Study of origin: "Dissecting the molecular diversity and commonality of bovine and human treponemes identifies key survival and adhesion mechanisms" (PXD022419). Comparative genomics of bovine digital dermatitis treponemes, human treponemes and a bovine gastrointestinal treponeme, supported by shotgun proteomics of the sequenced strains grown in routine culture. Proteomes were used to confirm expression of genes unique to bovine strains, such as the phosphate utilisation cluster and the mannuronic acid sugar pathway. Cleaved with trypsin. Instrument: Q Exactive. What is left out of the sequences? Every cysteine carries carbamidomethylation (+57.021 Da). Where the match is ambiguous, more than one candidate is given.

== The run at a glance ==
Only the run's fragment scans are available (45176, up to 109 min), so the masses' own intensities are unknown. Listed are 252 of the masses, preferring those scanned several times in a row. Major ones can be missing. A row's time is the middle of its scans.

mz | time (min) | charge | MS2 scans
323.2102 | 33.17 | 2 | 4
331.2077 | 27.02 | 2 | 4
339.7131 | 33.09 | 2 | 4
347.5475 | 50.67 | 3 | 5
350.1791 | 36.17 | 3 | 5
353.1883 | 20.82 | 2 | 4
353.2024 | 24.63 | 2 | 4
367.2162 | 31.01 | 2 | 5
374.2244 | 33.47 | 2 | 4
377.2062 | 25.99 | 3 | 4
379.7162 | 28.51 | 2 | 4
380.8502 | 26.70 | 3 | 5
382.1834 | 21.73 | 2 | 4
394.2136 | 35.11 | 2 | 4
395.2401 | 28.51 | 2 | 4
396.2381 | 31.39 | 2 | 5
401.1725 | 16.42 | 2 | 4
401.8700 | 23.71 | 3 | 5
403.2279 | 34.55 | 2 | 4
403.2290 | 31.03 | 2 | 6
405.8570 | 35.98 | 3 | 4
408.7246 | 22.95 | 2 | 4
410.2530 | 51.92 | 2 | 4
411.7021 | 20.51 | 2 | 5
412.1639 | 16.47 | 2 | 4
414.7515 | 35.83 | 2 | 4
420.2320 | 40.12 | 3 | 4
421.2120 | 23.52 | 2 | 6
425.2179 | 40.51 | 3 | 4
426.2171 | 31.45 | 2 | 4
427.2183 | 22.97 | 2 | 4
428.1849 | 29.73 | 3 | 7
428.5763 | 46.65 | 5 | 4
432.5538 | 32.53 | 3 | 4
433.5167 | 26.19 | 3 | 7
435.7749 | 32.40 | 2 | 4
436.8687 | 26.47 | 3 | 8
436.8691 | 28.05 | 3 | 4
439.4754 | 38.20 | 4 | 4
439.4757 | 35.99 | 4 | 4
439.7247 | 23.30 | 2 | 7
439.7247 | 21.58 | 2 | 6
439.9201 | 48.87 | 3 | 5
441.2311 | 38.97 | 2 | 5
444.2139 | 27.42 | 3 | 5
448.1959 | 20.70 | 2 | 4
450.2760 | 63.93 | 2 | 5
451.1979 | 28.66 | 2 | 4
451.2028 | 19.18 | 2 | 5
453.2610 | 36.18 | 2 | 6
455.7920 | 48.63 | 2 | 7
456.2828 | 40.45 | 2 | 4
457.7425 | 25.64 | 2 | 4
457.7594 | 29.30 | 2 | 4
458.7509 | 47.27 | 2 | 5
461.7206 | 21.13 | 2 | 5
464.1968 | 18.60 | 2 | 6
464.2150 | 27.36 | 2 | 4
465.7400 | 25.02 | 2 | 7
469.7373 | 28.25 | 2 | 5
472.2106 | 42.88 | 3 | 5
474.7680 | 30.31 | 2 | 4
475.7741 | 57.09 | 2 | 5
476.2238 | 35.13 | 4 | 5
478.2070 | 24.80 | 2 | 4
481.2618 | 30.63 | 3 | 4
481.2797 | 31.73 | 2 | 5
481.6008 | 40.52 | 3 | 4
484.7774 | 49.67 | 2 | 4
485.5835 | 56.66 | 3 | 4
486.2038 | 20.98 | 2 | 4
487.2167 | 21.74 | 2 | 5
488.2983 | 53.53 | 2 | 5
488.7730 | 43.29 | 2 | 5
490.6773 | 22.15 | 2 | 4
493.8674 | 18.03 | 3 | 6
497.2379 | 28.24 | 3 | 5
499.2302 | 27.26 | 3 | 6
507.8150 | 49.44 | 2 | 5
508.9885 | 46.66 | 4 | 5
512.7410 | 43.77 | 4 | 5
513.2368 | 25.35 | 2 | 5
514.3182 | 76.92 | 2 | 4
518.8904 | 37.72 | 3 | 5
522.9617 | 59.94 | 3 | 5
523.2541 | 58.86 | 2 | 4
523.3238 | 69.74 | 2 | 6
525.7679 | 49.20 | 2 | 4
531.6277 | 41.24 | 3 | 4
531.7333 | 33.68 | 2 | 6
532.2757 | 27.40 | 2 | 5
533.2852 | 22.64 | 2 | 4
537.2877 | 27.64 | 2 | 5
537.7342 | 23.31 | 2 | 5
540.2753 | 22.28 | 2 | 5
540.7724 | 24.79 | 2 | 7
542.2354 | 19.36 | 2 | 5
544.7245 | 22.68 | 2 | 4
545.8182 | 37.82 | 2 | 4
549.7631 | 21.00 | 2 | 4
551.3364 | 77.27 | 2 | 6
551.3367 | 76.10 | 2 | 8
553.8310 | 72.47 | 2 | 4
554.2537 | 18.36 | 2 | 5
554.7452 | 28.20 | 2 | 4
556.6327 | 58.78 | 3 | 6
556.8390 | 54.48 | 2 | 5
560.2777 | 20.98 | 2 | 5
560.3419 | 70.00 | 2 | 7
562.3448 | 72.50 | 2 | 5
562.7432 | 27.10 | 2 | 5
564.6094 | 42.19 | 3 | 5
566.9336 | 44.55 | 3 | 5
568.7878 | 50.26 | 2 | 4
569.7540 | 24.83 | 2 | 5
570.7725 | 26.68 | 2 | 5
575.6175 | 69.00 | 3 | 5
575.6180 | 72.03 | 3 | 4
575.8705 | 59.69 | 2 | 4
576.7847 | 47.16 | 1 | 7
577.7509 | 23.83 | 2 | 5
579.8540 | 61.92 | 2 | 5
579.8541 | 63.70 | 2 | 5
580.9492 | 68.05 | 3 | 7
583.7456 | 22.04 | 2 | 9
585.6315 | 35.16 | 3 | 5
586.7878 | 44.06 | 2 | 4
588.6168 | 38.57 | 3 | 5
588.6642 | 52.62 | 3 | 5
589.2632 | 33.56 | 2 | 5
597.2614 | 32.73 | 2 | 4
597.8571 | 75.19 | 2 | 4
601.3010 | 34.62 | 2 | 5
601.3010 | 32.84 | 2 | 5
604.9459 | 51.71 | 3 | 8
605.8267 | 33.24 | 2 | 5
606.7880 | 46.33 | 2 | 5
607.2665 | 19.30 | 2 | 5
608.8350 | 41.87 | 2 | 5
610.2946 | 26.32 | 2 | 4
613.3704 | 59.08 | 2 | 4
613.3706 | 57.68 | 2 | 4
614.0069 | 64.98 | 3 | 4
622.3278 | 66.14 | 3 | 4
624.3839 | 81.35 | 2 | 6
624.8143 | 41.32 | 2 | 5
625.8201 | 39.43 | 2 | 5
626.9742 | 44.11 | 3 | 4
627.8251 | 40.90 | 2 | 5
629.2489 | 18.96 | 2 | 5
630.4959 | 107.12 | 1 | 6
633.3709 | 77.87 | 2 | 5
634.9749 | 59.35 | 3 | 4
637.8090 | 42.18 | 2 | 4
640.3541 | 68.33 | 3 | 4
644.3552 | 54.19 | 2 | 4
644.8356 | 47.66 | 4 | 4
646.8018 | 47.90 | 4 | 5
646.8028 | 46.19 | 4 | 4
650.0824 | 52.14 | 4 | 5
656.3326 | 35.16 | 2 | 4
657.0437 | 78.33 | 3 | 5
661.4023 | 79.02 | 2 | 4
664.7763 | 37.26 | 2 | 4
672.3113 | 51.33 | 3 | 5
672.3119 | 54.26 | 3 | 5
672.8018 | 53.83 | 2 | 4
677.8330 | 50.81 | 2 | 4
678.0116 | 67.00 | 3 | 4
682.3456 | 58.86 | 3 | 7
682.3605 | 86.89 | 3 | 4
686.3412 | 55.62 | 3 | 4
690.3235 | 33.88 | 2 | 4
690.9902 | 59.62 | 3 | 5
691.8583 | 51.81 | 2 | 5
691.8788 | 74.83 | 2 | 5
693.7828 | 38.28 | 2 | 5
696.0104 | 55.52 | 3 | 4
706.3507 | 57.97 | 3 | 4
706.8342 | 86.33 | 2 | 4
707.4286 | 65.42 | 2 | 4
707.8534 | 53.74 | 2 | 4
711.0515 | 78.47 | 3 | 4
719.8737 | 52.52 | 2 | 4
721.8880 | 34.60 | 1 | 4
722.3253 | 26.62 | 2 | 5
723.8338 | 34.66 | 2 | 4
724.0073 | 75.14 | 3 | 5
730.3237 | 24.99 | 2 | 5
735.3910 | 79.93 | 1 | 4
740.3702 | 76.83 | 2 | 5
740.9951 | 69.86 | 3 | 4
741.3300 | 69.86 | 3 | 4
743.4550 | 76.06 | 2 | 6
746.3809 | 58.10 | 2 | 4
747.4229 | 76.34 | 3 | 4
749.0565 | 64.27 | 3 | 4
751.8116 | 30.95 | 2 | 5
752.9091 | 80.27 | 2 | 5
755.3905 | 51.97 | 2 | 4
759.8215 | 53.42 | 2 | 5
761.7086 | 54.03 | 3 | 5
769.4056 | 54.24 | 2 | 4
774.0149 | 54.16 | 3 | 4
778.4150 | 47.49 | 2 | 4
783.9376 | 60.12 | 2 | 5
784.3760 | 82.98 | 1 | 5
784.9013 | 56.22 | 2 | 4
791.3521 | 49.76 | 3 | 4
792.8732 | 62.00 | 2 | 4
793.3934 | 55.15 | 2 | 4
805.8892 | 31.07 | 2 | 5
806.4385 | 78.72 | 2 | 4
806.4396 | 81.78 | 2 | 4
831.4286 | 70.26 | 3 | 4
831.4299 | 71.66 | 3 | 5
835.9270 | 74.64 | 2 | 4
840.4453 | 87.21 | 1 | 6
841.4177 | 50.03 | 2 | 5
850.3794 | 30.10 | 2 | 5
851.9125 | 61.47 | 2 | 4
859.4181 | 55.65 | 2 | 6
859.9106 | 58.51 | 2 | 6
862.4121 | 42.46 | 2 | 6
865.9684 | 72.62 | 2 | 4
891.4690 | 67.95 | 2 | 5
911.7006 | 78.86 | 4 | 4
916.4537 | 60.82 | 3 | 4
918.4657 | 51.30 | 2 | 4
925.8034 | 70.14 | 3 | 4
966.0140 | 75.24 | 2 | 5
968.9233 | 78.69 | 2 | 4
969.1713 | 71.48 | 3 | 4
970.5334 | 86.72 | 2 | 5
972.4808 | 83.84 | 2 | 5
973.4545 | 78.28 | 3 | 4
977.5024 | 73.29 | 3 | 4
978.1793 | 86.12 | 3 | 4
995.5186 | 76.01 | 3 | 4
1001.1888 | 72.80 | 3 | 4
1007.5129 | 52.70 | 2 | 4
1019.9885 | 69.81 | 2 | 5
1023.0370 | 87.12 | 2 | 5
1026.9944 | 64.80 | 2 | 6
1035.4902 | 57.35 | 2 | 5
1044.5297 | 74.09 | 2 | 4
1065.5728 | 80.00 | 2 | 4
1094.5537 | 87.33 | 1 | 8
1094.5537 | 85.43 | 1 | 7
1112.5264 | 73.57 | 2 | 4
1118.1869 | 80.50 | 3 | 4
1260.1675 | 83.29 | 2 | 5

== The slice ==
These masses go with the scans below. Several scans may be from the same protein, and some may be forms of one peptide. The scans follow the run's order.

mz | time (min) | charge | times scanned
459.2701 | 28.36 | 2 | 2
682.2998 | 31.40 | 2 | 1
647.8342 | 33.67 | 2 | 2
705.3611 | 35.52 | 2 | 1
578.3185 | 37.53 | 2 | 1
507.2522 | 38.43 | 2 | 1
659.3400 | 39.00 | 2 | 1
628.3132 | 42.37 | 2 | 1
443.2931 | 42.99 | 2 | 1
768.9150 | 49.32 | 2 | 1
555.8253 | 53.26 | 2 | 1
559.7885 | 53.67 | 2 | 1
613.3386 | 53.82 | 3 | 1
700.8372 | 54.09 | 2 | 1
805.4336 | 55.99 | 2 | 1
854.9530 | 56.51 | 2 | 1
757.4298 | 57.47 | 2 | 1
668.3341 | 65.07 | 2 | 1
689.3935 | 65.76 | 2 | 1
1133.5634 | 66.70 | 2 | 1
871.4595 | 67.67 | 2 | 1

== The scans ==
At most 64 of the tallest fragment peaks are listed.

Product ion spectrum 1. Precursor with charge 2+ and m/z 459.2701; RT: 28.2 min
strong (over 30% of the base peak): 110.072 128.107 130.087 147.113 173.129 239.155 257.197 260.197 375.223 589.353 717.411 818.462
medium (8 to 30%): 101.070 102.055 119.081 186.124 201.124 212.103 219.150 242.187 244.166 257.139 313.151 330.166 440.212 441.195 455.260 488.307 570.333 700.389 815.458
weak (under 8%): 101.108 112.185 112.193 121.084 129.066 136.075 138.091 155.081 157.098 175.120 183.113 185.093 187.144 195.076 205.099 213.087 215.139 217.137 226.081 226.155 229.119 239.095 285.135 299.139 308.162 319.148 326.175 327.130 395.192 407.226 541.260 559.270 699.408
Top candidate: SIQTIDLK, confident
Ions assigned: imm Q (101.070); imm K (101.108); y1-NH3+ (130.087); y1+ (147.113); a2+ (173.129); b2-H2O+ (183.113); b2+ (201.124); y2-H2O+ (242.187); y2+ (260.197); int. TID (330.166); y3+ (375.223); y4+ (488.307); y5+ (589.353); y6-H2O+ (699.408); y6-NH3+ (700.389); y6+ (717.411)

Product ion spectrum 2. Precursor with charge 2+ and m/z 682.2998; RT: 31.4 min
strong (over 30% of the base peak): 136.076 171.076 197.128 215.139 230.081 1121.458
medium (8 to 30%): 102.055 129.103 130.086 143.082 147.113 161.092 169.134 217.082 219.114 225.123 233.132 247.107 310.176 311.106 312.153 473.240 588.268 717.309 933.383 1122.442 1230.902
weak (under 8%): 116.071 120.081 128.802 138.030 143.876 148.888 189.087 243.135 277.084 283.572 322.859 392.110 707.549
Top candidate: ELSTSEEDYYK, confident
Ions assigned: a1+ (102.055); y1-H2O+ (129.103); y1-NH3+ (130.086); imm Y (136.076); y1+ (147.113); int. ST-CO (161.092); int. ST-H2O (171.076); int. ST (189.087); a2+ (215.139); int. SE (217.082); b2-H2O+ (225.123); b2+ (243.135); y2+ (310.176); b3-H2O+ (312.153); y3+ (473.240); y4+ (588.268); y5+ (717.309); y7+ (933.383); y9+ (1121.458)

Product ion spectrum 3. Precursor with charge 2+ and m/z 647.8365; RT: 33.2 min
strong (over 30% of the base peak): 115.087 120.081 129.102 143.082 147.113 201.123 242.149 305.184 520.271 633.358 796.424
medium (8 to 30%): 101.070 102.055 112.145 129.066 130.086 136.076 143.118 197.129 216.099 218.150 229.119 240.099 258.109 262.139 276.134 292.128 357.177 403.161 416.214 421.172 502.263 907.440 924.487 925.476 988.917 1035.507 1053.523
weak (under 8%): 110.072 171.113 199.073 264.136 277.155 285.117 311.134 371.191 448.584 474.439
Top candidate: AAVEQYISQSAK, confident
Ions assigned: imm Q (101.070); imm E (102.055); a2+ (115.087); y1-H2O+ (129.102); y1-NH3+ (130.086); imm Y (136.076); b2+ (143.082); int. AV-CO (143.118); y1+ (147.113); int. AV (171.113); y2-NH3+ (201.123); int. SQ (216.099); y2+ (218.150); int. VE (229.119); int. EQ-H2O (240.099); b3+ (242.149); int. EQ (258.109); int. QY-CO (264.136); int. YI (277.155); int. QY (292.128); y3+ (305.184); int. VEQ (357.177); b4+ (371.191); int. EQY-H2O (403.161); y4-NH3+ (416.214); int. EQY (421.172); y5-H2O+ (502.263); y5+ (520.271); y6+ (633.358); y7+ (796.424); y8-NH3+ (907.440); y8+ (924.487); y9-H2O+ (1035.507); y9+ (1053.523)

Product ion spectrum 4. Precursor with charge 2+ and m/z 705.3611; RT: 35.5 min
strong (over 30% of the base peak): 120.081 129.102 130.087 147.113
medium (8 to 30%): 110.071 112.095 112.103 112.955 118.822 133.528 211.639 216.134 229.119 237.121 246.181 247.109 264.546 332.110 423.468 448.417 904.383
Top candidate: unknown

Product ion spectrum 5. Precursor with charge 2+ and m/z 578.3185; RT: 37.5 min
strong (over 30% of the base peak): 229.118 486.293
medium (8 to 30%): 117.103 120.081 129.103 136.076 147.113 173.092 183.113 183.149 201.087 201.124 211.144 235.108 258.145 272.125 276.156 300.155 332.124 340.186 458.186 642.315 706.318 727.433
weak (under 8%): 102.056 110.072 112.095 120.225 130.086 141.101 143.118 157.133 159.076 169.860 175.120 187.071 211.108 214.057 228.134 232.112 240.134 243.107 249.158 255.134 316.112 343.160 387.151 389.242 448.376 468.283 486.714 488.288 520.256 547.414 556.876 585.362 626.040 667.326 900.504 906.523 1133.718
Top candidate: IDAEAAVPLEK, confident
Ions assigned: imm E (102.056); y1-H2O+ (129.103); y1-NH3+ (130.086); y1+ (147.113); int. DA-CO (159.076); int. AE-CO (173.092); int. PL-CO (183.149); int. DA (187.071); int. AE (201.087); a2+ (201.124); b2-H2O+ (211.108); int. PL (211.144); b2+ (229.118); y2-H2O+ (258.145); int. AEA (272.125); y2+ (276.156); b3+ (300.155); int. DAE (316.112); int. PLE (340.186); int. AEAA (343.160); int. DAEA (387.151); y3+ (389.242); y4-H2O+ (468.283); y4+ (486.293); y5+ (585.362); y7+ (727.433)

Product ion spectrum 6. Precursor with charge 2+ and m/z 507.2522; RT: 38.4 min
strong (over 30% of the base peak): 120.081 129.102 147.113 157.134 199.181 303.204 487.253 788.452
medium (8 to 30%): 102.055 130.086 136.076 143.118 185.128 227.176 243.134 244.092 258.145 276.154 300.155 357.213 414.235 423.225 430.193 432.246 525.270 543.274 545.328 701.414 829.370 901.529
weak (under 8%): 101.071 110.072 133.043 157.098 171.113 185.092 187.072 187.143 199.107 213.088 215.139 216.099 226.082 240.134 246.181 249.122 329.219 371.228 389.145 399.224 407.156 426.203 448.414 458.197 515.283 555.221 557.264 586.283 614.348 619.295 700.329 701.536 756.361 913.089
Top candidate: ALENYFEK, confident
Ions assigned: imm E (102.055); imm F (120.081); y1-H2O+ (129.102); y1-NH3+ (130.086); imm Y (136.076); y1+ (147.113); a2+ (157.134); b2+ (185.128); y2-H2O+ (258.145); y2+ (276.154); int. ENY-H2O (389.145); int. ENY (407.156); y3+ (423.225); y4+ (586.283); y5+ (700.329); y6+ (829.370)
Another precursor seems to contribute: IISGVIEGVK (2+, m/z 507.82): b2+ (227.176); y2+ (246.181); y3+ (303.204); b4+ (371.228); y4+ (432.246); y5+ (545.328); y7+ (701.414); y8+ (788.452); y9+ (901.529)

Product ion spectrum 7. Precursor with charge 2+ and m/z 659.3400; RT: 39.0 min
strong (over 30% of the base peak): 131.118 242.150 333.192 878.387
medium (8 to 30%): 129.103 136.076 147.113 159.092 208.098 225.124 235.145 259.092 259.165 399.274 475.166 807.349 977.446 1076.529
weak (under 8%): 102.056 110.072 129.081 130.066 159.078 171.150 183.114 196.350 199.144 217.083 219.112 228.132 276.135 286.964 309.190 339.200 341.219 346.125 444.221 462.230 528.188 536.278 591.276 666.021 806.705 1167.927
Top candidate: IQVVASEEEWK, confident
Ions assigned: imm E (102.056); y1-H2O+ (129.103); y1+ (147.113); int. AS (159.078); imm W (159.092); int. VV-CO (171.150); int. VV (199.144); int. SE (217.083); b2-NH3+ (225.124); int. QV (228.132); b2+ (242.150); int. EE (259.092); y2+ (333.192); b3+ (341.219); int. SEE (346.125); y3-H2O+ (444.221); y3+ (462.230); int. SEEE (475.166); y4+ (591.276); y6+ (807.349); y7+ (878.387); y8+ (977.446); y9+ (1076.529)

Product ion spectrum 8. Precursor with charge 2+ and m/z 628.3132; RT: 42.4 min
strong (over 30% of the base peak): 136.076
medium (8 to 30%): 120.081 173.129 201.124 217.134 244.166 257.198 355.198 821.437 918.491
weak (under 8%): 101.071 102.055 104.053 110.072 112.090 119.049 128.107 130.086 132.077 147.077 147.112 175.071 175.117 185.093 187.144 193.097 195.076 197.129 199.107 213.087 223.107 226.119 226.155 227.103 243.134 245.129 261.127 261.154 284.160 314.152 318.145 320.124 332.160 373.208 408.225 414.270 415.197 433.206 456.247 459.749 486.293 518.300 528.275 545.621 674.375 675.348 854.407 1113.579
Top candidate: SSYPFSTIEPK, confident
Ions assigned: imm E (102.055); imm F (120.081); y1-NH3+ (130.086); imm Y (136.076); a2+ (147.077); y1+ (147.112); b2+ (175.071); int. EP-CO (199.107); int. PF-CO (217.134); y2-H2O+ (226.155); int. EP (227.103); int. IE (243.134); y2+ (244.166); int. PF (245.129); int. PFS-H2O (314.152); b3-H2O+ (320.124); int. PFS (332.160); y3-H2O+ (355.198); y3+ (373.208); int. PFST (433.206); y8++ (459.749); y4+ (486.293); y6+ (674.375); y7+ (821.437); y8+ (918.491)

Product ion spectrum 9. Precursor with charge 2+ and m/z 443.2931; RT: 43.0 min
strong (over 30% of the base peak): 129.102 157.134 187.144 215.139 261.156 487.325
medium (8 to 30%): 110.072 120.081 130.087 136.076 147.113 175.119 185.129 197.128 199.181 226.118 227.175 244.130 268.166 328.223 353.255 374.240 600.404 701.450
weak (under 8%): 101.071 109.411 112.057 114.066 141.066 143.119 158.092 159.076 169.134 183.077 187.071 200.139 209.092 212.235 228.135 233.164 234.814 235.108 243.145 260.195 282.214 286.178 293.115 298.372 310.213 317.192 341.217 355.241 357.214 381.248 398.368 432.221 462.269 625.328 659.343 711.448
Top candidate: ALTILLNK, confident
Ions assigned: y1-H2O+ (129.102); y1-NH3+ (130.087); y1+ (147.113); a2+ (157.134); b2+ (185.129); int. LT-CO (187.144); int. LT-H2O (197.128); int. IL-CO (199.181); int. LN-CO (200.139); int. LT (215.139); int. IL (227.175); int. LN (228.135); y2-H2O+ (243.145); y2-NH3+ (244.130); y2+ (261.156); b3-H2O+ (268.166); b3+ (286.178); int. LTI-H2O (310.213); int. LTI (328.223); int. LLN (341.217); y3-NH3+ (357.214); y3+ (374.240); b4-H2O+ (381.248); y4+ (487.325); y5+ (600.404); y6+ (701.450)

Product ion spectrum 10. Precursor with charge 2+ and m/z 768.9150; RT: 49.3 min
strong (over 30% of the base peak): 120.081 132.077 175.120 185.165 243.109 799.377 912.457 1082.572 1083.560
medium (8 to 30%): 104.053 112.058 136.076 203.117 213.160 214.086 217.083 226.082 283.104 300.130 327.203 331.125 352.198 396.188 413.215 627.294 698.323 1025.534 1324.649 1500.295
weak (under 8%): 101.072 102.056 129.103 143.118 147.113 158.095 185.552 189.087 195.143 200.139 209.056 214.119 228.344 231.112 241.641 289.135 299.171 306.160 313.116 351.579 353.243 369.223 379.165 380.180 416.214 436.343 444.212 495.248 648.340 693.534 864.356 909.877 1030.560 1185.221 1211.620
Top candidate: LVNQGLITASAYMR, confident
Ions assigned: imm Q (101.072); imm M (104.053); imm Y (136.076); y1-NH3+ (158.095); y1+ (175.120); a2+ (185.165); b2+ (213.160); int. VN (214.119); int. NQ (243.109); y2-NH3+ (289.135); int. QGL (299.171); int. NQG (300.130); y2+ (306.160); b3+ (327.203); int. NQGL (413.215); b5-NH3+ (495.248); y5+ (627.294); y6+ (698.323); y7+ (799.377); y8+ (912.457); y9+ (1025.534); y10+ (1082.572); y12+ (1324.649)

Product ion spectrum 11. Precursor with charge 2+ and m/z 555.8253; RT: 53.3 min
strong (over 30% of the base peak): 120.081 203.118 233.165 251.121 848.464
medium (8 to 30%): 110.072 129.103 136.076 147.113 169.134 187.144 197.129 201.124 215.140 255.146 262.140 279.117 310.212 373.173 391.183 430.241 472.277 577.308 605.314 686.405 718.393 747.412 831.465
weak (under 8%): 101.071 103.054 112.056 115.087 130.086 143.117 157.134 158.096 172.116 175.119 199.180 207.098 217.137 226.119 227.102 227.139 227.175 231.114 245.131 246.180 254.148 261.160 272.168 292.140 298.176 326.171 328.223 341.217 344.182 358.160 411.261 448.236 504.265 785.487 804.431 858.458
Top candidate: DLPVTLPEVK, fairly confident
Ions assigned: y1-H2O+ (129.103); y1-NH3+ (130.086); y1+ (147.113); a2+ (201.124); y2+ (246.180); a3+ (298.176); b3+ (326.171); y4+ (472.277); y6+ (686.405)
Another precursor seems to contribute: FITGLFGTPR (2+, m/z 554.81): y1+ (175.119); b2+ (261.160); y4+ (430.241); y5+ (577.308); y7+ (747.412); y8+ (848.464)

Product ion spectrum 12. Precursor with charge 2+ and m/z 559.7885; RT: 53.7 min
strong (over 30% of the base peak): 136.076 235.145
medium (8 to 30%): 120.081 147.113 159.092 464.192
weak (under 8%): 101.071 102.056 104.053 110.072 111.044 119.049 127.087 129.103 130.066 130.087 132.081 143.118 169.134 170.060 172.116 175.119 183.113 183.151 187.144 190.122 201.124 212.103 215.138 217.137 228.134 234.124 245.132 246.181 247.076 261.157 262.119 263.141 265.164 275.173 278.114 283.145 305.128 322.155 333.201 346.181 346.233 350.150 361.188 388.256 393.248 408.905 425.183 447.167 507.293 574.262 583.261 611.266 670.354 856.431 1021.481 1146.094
Top candidate: YVWYNFVK, confident
Ions assigned: imm F (120.081); y1-H2O+ (129.103); y1-NH3+ (130.087); imm Y (136.076); y1+ (147.113); imm W (159.092); int. NF-CO (234.124); a2+ (235.145); b2-H2O+ (245.132); y2+ (246.181); int. NF (262.119); b2+ (263.141); int. YN (278.114); int. WY-CO (322.155); int. WY (350.150); int. NFV (361.188); y3+ (393.248); int. YNF (425.183); int. WYN (464.192); y4+ (507.293); y5+ (670.354); y6+ (856.431)

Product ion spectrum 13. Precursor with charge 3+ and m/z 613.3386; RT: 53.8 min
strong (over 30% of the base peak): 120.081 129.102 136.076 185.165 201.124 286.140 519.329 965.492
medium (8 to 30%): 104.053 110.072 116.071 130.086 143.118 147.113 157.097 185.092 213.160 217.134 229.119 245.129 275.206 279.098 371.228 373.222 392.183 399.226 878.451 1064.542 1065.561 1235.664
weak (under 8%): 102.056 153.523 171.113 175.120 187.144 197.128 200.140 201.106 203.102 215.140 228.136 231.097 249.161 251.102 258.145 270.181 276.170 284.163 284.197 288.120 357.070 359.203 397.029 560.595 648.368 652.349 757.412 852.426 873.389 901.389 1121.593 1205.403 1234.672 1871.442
Top candidate: VLYDLGLVSTEEPFKK, confident
Ions assigned: imm E (102.056); imm F (120.081); y1-H2O+ (129.102); y1-NH3+ (130.086); imm Y (136.076); int. LG-CO (143.118); y1+ (147.113); int. LG (171.113); a2+ (185.165); int. DL-CO (201.124); int. TE-CO (203.102); b2+ (213.160); int. PF-CO (217.134); int. DL (229.119); int. TE (231.097); int. PF (245.129); int. YD-CO (251.102); int. GLV (270.181); y2+ (275.206); int. FK (276.170); int. YD (279.098); int. LGL (284.197); int. DLG (286.140); int. PFK (373.222); int. LYD (392.183); int. DLGL (399.226); y4+ (519.329); y5+ (648.368); y7+ (878.451); y8+ (965.492); y9+ (1064.542); y11+ (1234.672); y11+ isotope (1235.664)

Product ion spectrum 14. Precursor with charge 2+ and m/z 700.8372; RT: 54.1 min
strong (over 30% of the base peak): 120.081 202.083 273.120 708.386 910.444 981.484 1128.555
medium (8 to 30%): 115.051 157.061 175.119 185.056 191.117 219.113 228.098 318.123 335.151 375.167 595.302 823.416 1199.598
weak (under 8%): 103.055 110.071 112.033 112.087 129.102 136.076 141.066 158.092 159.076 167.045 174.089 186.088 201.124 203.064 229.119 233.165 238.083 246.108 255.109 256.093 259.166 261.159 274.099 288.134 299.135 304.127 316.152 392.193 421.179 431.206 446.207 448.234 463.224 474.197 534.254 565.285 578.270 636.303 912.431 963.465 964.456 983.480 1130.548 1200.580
Top candidate: SNAFASDIFLCR, confident
Ions assigned: imm R-NH3 (112.087); imm F (120.081); int. AS-H2O (141.066); y1-NH3+ (158.092); int. AS (159.076); a2+ (174.089); y1+ (175.119); b2-NH3+ (185.056); int. NA (186.088); int. AF-CO (191.117); int. DI-CO (201.124); b2+ (202.083); int. AF (219.113); int. DI (229.119); int. IF-CO (233.165); b3-H2O+ (255.109); b3-NH3+ (256.093); int. IF (261.159); b3+ (273.120); int. SDI (316.152); y2-NH3+ (318.123); y2+ (335.151); y3-NH3+ (431.206); y3+ (448.234); b5-NH3+ (474.197); y4+ (595.302); y5+ (708.386); y6+ (823.416); y7+ (910.444); y8-H2O+ (963.465); y8-NH3+ (964.456); y8+ (981.484); y9+ (1128.555); y10+ (1199.598)

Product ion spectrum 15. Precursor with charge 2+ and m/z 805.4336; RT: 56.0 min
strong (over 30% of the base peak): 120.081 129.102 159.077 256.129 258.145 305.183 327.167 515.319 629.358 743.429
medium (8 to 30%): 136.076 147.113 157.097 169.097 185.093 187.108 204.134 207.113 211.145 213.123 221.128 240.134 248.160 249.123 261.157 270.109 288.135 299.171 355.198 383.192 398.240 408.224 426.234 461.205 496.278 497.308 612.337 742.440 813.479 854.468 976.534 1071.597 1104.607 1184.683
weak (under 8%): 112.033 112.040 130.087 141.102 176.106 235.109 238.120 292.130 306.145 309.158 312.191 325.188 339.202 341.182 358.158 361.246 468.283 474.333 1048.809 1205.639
Top candidate: TGVFTGAYAINPLTGK, confident
Ions assigned: imm F (120.081); y1-H2O+ (129.102); y1-NH3+ (130.087); imm Y (136.076); y1+ (147.113); int. GV (157.097); b2+ (159.077); y2-NH3+ (187.108); y2+ (204.134); int. AY-CO (207.113); int. PL (211.145); int. FT-CO (221.128); int. AY (235.109); b3-H2O+ (240.134); int. FT (249.123); b3+ (258.145); int. FTG-H2O (288.135); int. GAY (292.130); int. AIN (299.171); y3+ (305.183); int. FTG (306.145); int. PLT (312.191); int. INP (325.188); y8-H2O++ (398.240); y5-H2O+ (497.308); y5+ (515.319); y6-NH3+ (612.337); y6+ (629.358); y7+ (742.440); y8+ (813.479); y9+ (976.534); y11+ (1104.607); y12+ (1205.639)
Another precursor seems to contribute: SPAAVLSLQPGDIITK (2+, m/z 805.46): b2+ (185.093); y2+ (248.160); b3+ (256.129); b4+ (327.167); y3+ (361.246); b5+ (426.234); y7+ (743.429); y10+ (1071.597); y11+ (1184.683)

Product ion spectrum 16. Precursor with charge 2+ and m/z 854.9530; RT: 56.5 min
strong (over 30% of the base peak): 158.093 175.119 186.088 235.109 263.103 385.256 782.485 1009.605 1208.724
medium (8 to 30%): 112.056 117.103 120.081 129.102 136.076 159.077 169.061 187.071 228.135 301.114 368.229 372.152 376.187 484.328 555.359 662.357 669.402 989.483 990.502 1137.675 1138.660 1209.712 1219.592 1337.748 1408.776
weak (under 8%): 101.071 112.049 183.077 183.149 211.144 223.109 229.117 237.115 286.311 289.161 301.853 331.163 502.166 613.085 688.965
Top candidate: NADAEAQNILNAVPLR, confident
Ions assigned: imm Q (101.071); a2+ (158.093); int. AD-CO (159.077); b2-NH3+ (169.061); y1+ (175.119); int. PL-CO (183.149); b2+ (186.088); int. AD (187.071); int. PL (211.144); int. NI (228.135); b3+ (301.114); y3-NH3+ (368.229); b4+ (372.152); y3+ (385.256); y4+ (484.328); y5+ (555.359); y6+ (669.402); y7+ (782.485); y9+ (1009.605); y10+ (1137.675); y11+ (1208.724); y12+ (1337.748); y13+ (1408.776)

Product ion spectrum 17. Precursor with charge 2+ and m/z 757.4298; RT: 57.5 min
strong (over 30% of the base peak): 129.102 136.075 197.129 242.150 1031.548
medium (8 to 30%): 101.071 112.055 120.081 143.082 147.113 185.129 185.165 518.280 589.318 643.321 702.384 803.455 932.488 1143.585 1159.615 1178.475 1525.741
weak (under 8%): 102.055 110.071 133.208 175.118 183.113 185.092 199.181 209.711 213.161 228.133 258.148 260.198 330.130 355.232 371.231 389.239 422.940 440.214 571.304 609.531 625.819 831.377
Top candidate: AAVIQVETIAEELK, confident
Ions assigned: imm Q (101.071); imm E (102.055); y1-H2O+ (129.102); b2+ (143.082); y1+ (147.113); int. IA (185.129); int. VI-CO (185.165); int. VI (213.161); int. QV (228.133); b3+ (242.150); y2+ (260.198); int. AEE (330.130); b4+ (355.232); y3-H2O+ (371.231); y3+ (389.239); y4+ (518.280); y5-H2O+ (571.304); y5+ (589.318); y7+ (803.455); y8+ (932.488); y9+ (1031.548); y10+ (1159.615)

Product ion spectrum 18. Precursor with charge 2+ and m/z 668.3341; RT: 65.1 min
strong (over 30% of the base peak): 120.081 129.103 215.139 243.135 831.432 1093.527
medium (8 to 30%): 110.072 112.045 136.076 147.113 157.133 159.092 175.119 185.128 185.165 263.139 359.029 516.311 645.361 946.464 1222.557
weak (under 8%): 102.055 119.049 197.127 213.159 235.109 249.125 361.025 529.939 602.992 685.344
Top candidate: IEFDWEEIVR, confident
Ions assigned: imm E (102.055); imm F (120.081); imm W (159.092); y1+ (175.119); int. IV-CO (185.165); int. IV (213.159); a2+ (215.139); b2+ (243.135); y4+ (516.311); y5+ (645.361); y6+ (831.432); y7+ (946.464); y8+ (1093.527); y9+ (1222.557)

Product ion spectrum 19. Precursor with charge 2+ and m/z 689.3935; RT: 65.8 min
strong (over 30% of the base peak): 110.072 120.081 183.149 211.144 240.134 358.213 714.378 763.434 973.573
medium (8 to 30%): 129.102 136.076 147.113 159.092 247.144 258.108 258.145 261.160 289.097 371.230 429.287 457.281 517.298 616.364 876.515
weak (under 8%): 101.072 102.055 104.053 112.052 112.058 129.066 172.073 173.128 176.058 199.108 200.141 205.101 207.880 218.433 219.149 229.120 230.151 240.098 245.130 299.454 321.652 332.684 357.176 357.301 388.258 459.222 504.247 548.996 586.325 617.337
Top candidate: GSIFPLFVEQIK, confident
Ions assigned: imm Q (101.072); imm E (102.055); imm F (120.081); y1-H2O+ (129.102); y1+ (147.113); int. PL-CO (183.149); int. PL (211.144); int. FV-CO (219.149); int. VE (229.120); a3+ (230.151); int. EQ-H2O (240.098); b3-H2O+ (240.134); int. FP (245.130); int. FV (247.144); int. EQ (258.108); b3+ (258.145); int. IF (261.160); int. VEQ (357.176); int. IFP (358.213); y3-NH3+ (371.230); y3+ (388.258); int. PLFV (457.281); int. FVEQ (504.247); y4+ (517.298); int. PLFVE (586.325); y5+ (616.364); int. PLFVEQ (714.378); y6+ (763.434); y7+ (876.515); y8+ (973.573)

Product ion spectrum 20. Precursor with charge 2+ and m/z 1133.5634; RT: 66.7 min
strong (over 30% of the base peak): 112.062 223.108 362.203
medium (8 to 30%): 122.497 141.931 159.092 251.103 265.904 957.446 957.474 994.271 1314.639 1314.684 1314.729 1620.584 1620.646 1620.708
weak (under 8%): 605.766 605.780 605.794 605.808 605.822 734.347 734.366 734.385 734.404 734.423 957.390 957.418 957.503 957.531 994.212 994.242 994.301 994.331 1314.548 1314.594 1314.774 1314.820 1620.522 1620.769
Top candidate: SYTPAGTGESPLAAIDSWVNTK as its M+1 isotope, doubtful
Ions assigned: imm W (159.092); a2+ (223.108); b2+ (251.103); y3+ (362.203); y6+ (734.385); y19++ (957.474); y12+ (1314.684)

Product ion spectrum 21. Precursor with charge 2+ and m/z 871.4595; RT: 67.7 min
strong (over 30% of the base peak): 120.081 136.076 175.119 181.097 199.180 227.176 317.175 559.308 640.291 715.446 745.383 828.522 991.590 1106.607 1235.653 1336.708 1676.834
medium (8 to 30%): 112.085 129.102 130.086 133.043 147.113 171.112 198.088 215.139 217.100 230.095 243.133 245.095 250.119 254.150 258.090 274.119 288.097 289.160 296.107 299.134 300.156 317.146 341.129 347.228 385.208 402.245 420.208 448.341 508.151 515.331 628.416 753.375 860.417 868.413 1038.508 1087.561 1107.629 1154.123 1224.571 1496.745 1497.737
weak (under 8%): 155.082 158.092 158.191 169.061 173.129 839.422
Top candidate: LLEGLENLDWPDSIK, confident
Ions assigned: y1-H2O+ (129.102); y1-NH3+ (130.086); y1+ (147.113); a2+ (199.180); b2+ (227.176); int. LEG (300.156); y3+ (347.228); y5+ (559.308); y6+ (745.383); y7+ (860.417); y13-H2O+ (1497.737)
Another precursor seems to contribute: M[Oxidation]PCTEDYLSLILNR (2+, m/z 870.92): y1+ (175.119); b2+ (245.095); y2+ (289.160); y3+ (402.245); y4+ (515.331); y5+ (628.416); y6+ (715.446); y8+ (991.590); y11+ (1336.708); y12+ (1496.745)

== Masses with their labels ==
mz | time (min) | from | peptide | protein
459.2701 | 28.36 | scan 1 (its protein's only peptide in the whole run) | SIQTIDLK | Major capsid protein E (A0A0B7GZV8) (rests on one peptide)
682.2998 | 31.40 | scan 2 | ELSTSEEDYYK | leuS
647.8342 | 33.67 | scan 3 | AAVEQYISQSAK | leuS
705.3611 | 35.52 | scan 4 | unknown | -
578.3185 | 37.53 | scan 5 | IDAEAAVPLEK | V-type ATP synthase subunit E (S6A4A4)
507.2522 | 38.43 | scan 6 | ALENYFEK | V-type ATP synthase subunit E (S6A4A4)
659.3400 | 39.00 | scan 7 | IQVVASEEEWK | leuS
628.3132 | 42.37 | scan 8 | SSYPFSTIEPK | leuS
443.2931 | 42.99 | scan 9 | ALTILLNK | leuS
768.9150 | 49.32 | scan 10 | LVNQGLITASAYMR | leuS
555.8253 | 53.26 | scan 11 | DLPVTLPEVK | leuS
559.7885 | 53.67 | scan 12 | YVWYNFVK | leuS
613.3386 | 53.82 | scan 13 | VLYDLGLVSTEEPFKK | leuS
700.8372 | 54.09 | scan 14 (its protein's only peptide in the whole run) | SNAFASDIFLCR | ptsH (rests on one peptide)
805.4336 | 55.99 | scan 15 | TGVFTGAYAINPLTGK | leuS
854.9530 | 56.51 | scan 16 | NADAEAQNILNAVPLR | V-type ATP synthase subunit E (S6A4A4)
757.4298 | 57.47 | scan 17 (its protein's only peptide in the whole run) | AAVIQVETIAEELK | ruvA (rests on one peptide)
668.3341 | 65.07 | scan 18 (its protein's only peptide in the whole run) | IEFDWEEIVR | uvrB (rests on one peptide)
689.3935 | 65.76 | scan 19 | GSIFPLFVEQIK | a variant or close relative of Polysaccharide biosynthesis protein CapD-like domain-containing protein (A0AA87NP98)
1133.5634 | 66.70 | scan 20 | SYTPAGTGESPLAAIDSWVNTK as its M+1 isotope (only a guess) | leuS, if the peptide is right
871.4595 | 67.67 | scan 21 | LLEGLENLDWPDSIK | leuS

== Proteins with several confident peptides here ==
- Scans 2, 3, 7, 8, 9, 10, 11, 12, 13, 15 and 21: 11 peptides of Leucine--tRNA ligase (leuS, S5ZV12, Treponema pedis). These scans cover residues 2-12, 127-137, 205-219, 282-293, 307-322, 363-373, 463-472, 566-595, 706-713 and 750-757 of its 857 residues. Scan 20 may belong here too.
- Scans 5, 6 and 16: 3 peptides of V-type ATP synthase subunit E (TPE_1792, S6A4A4, Treponema pedis). These scans cover residues 28-43, 64-74 and 89-96 of its 209 residues.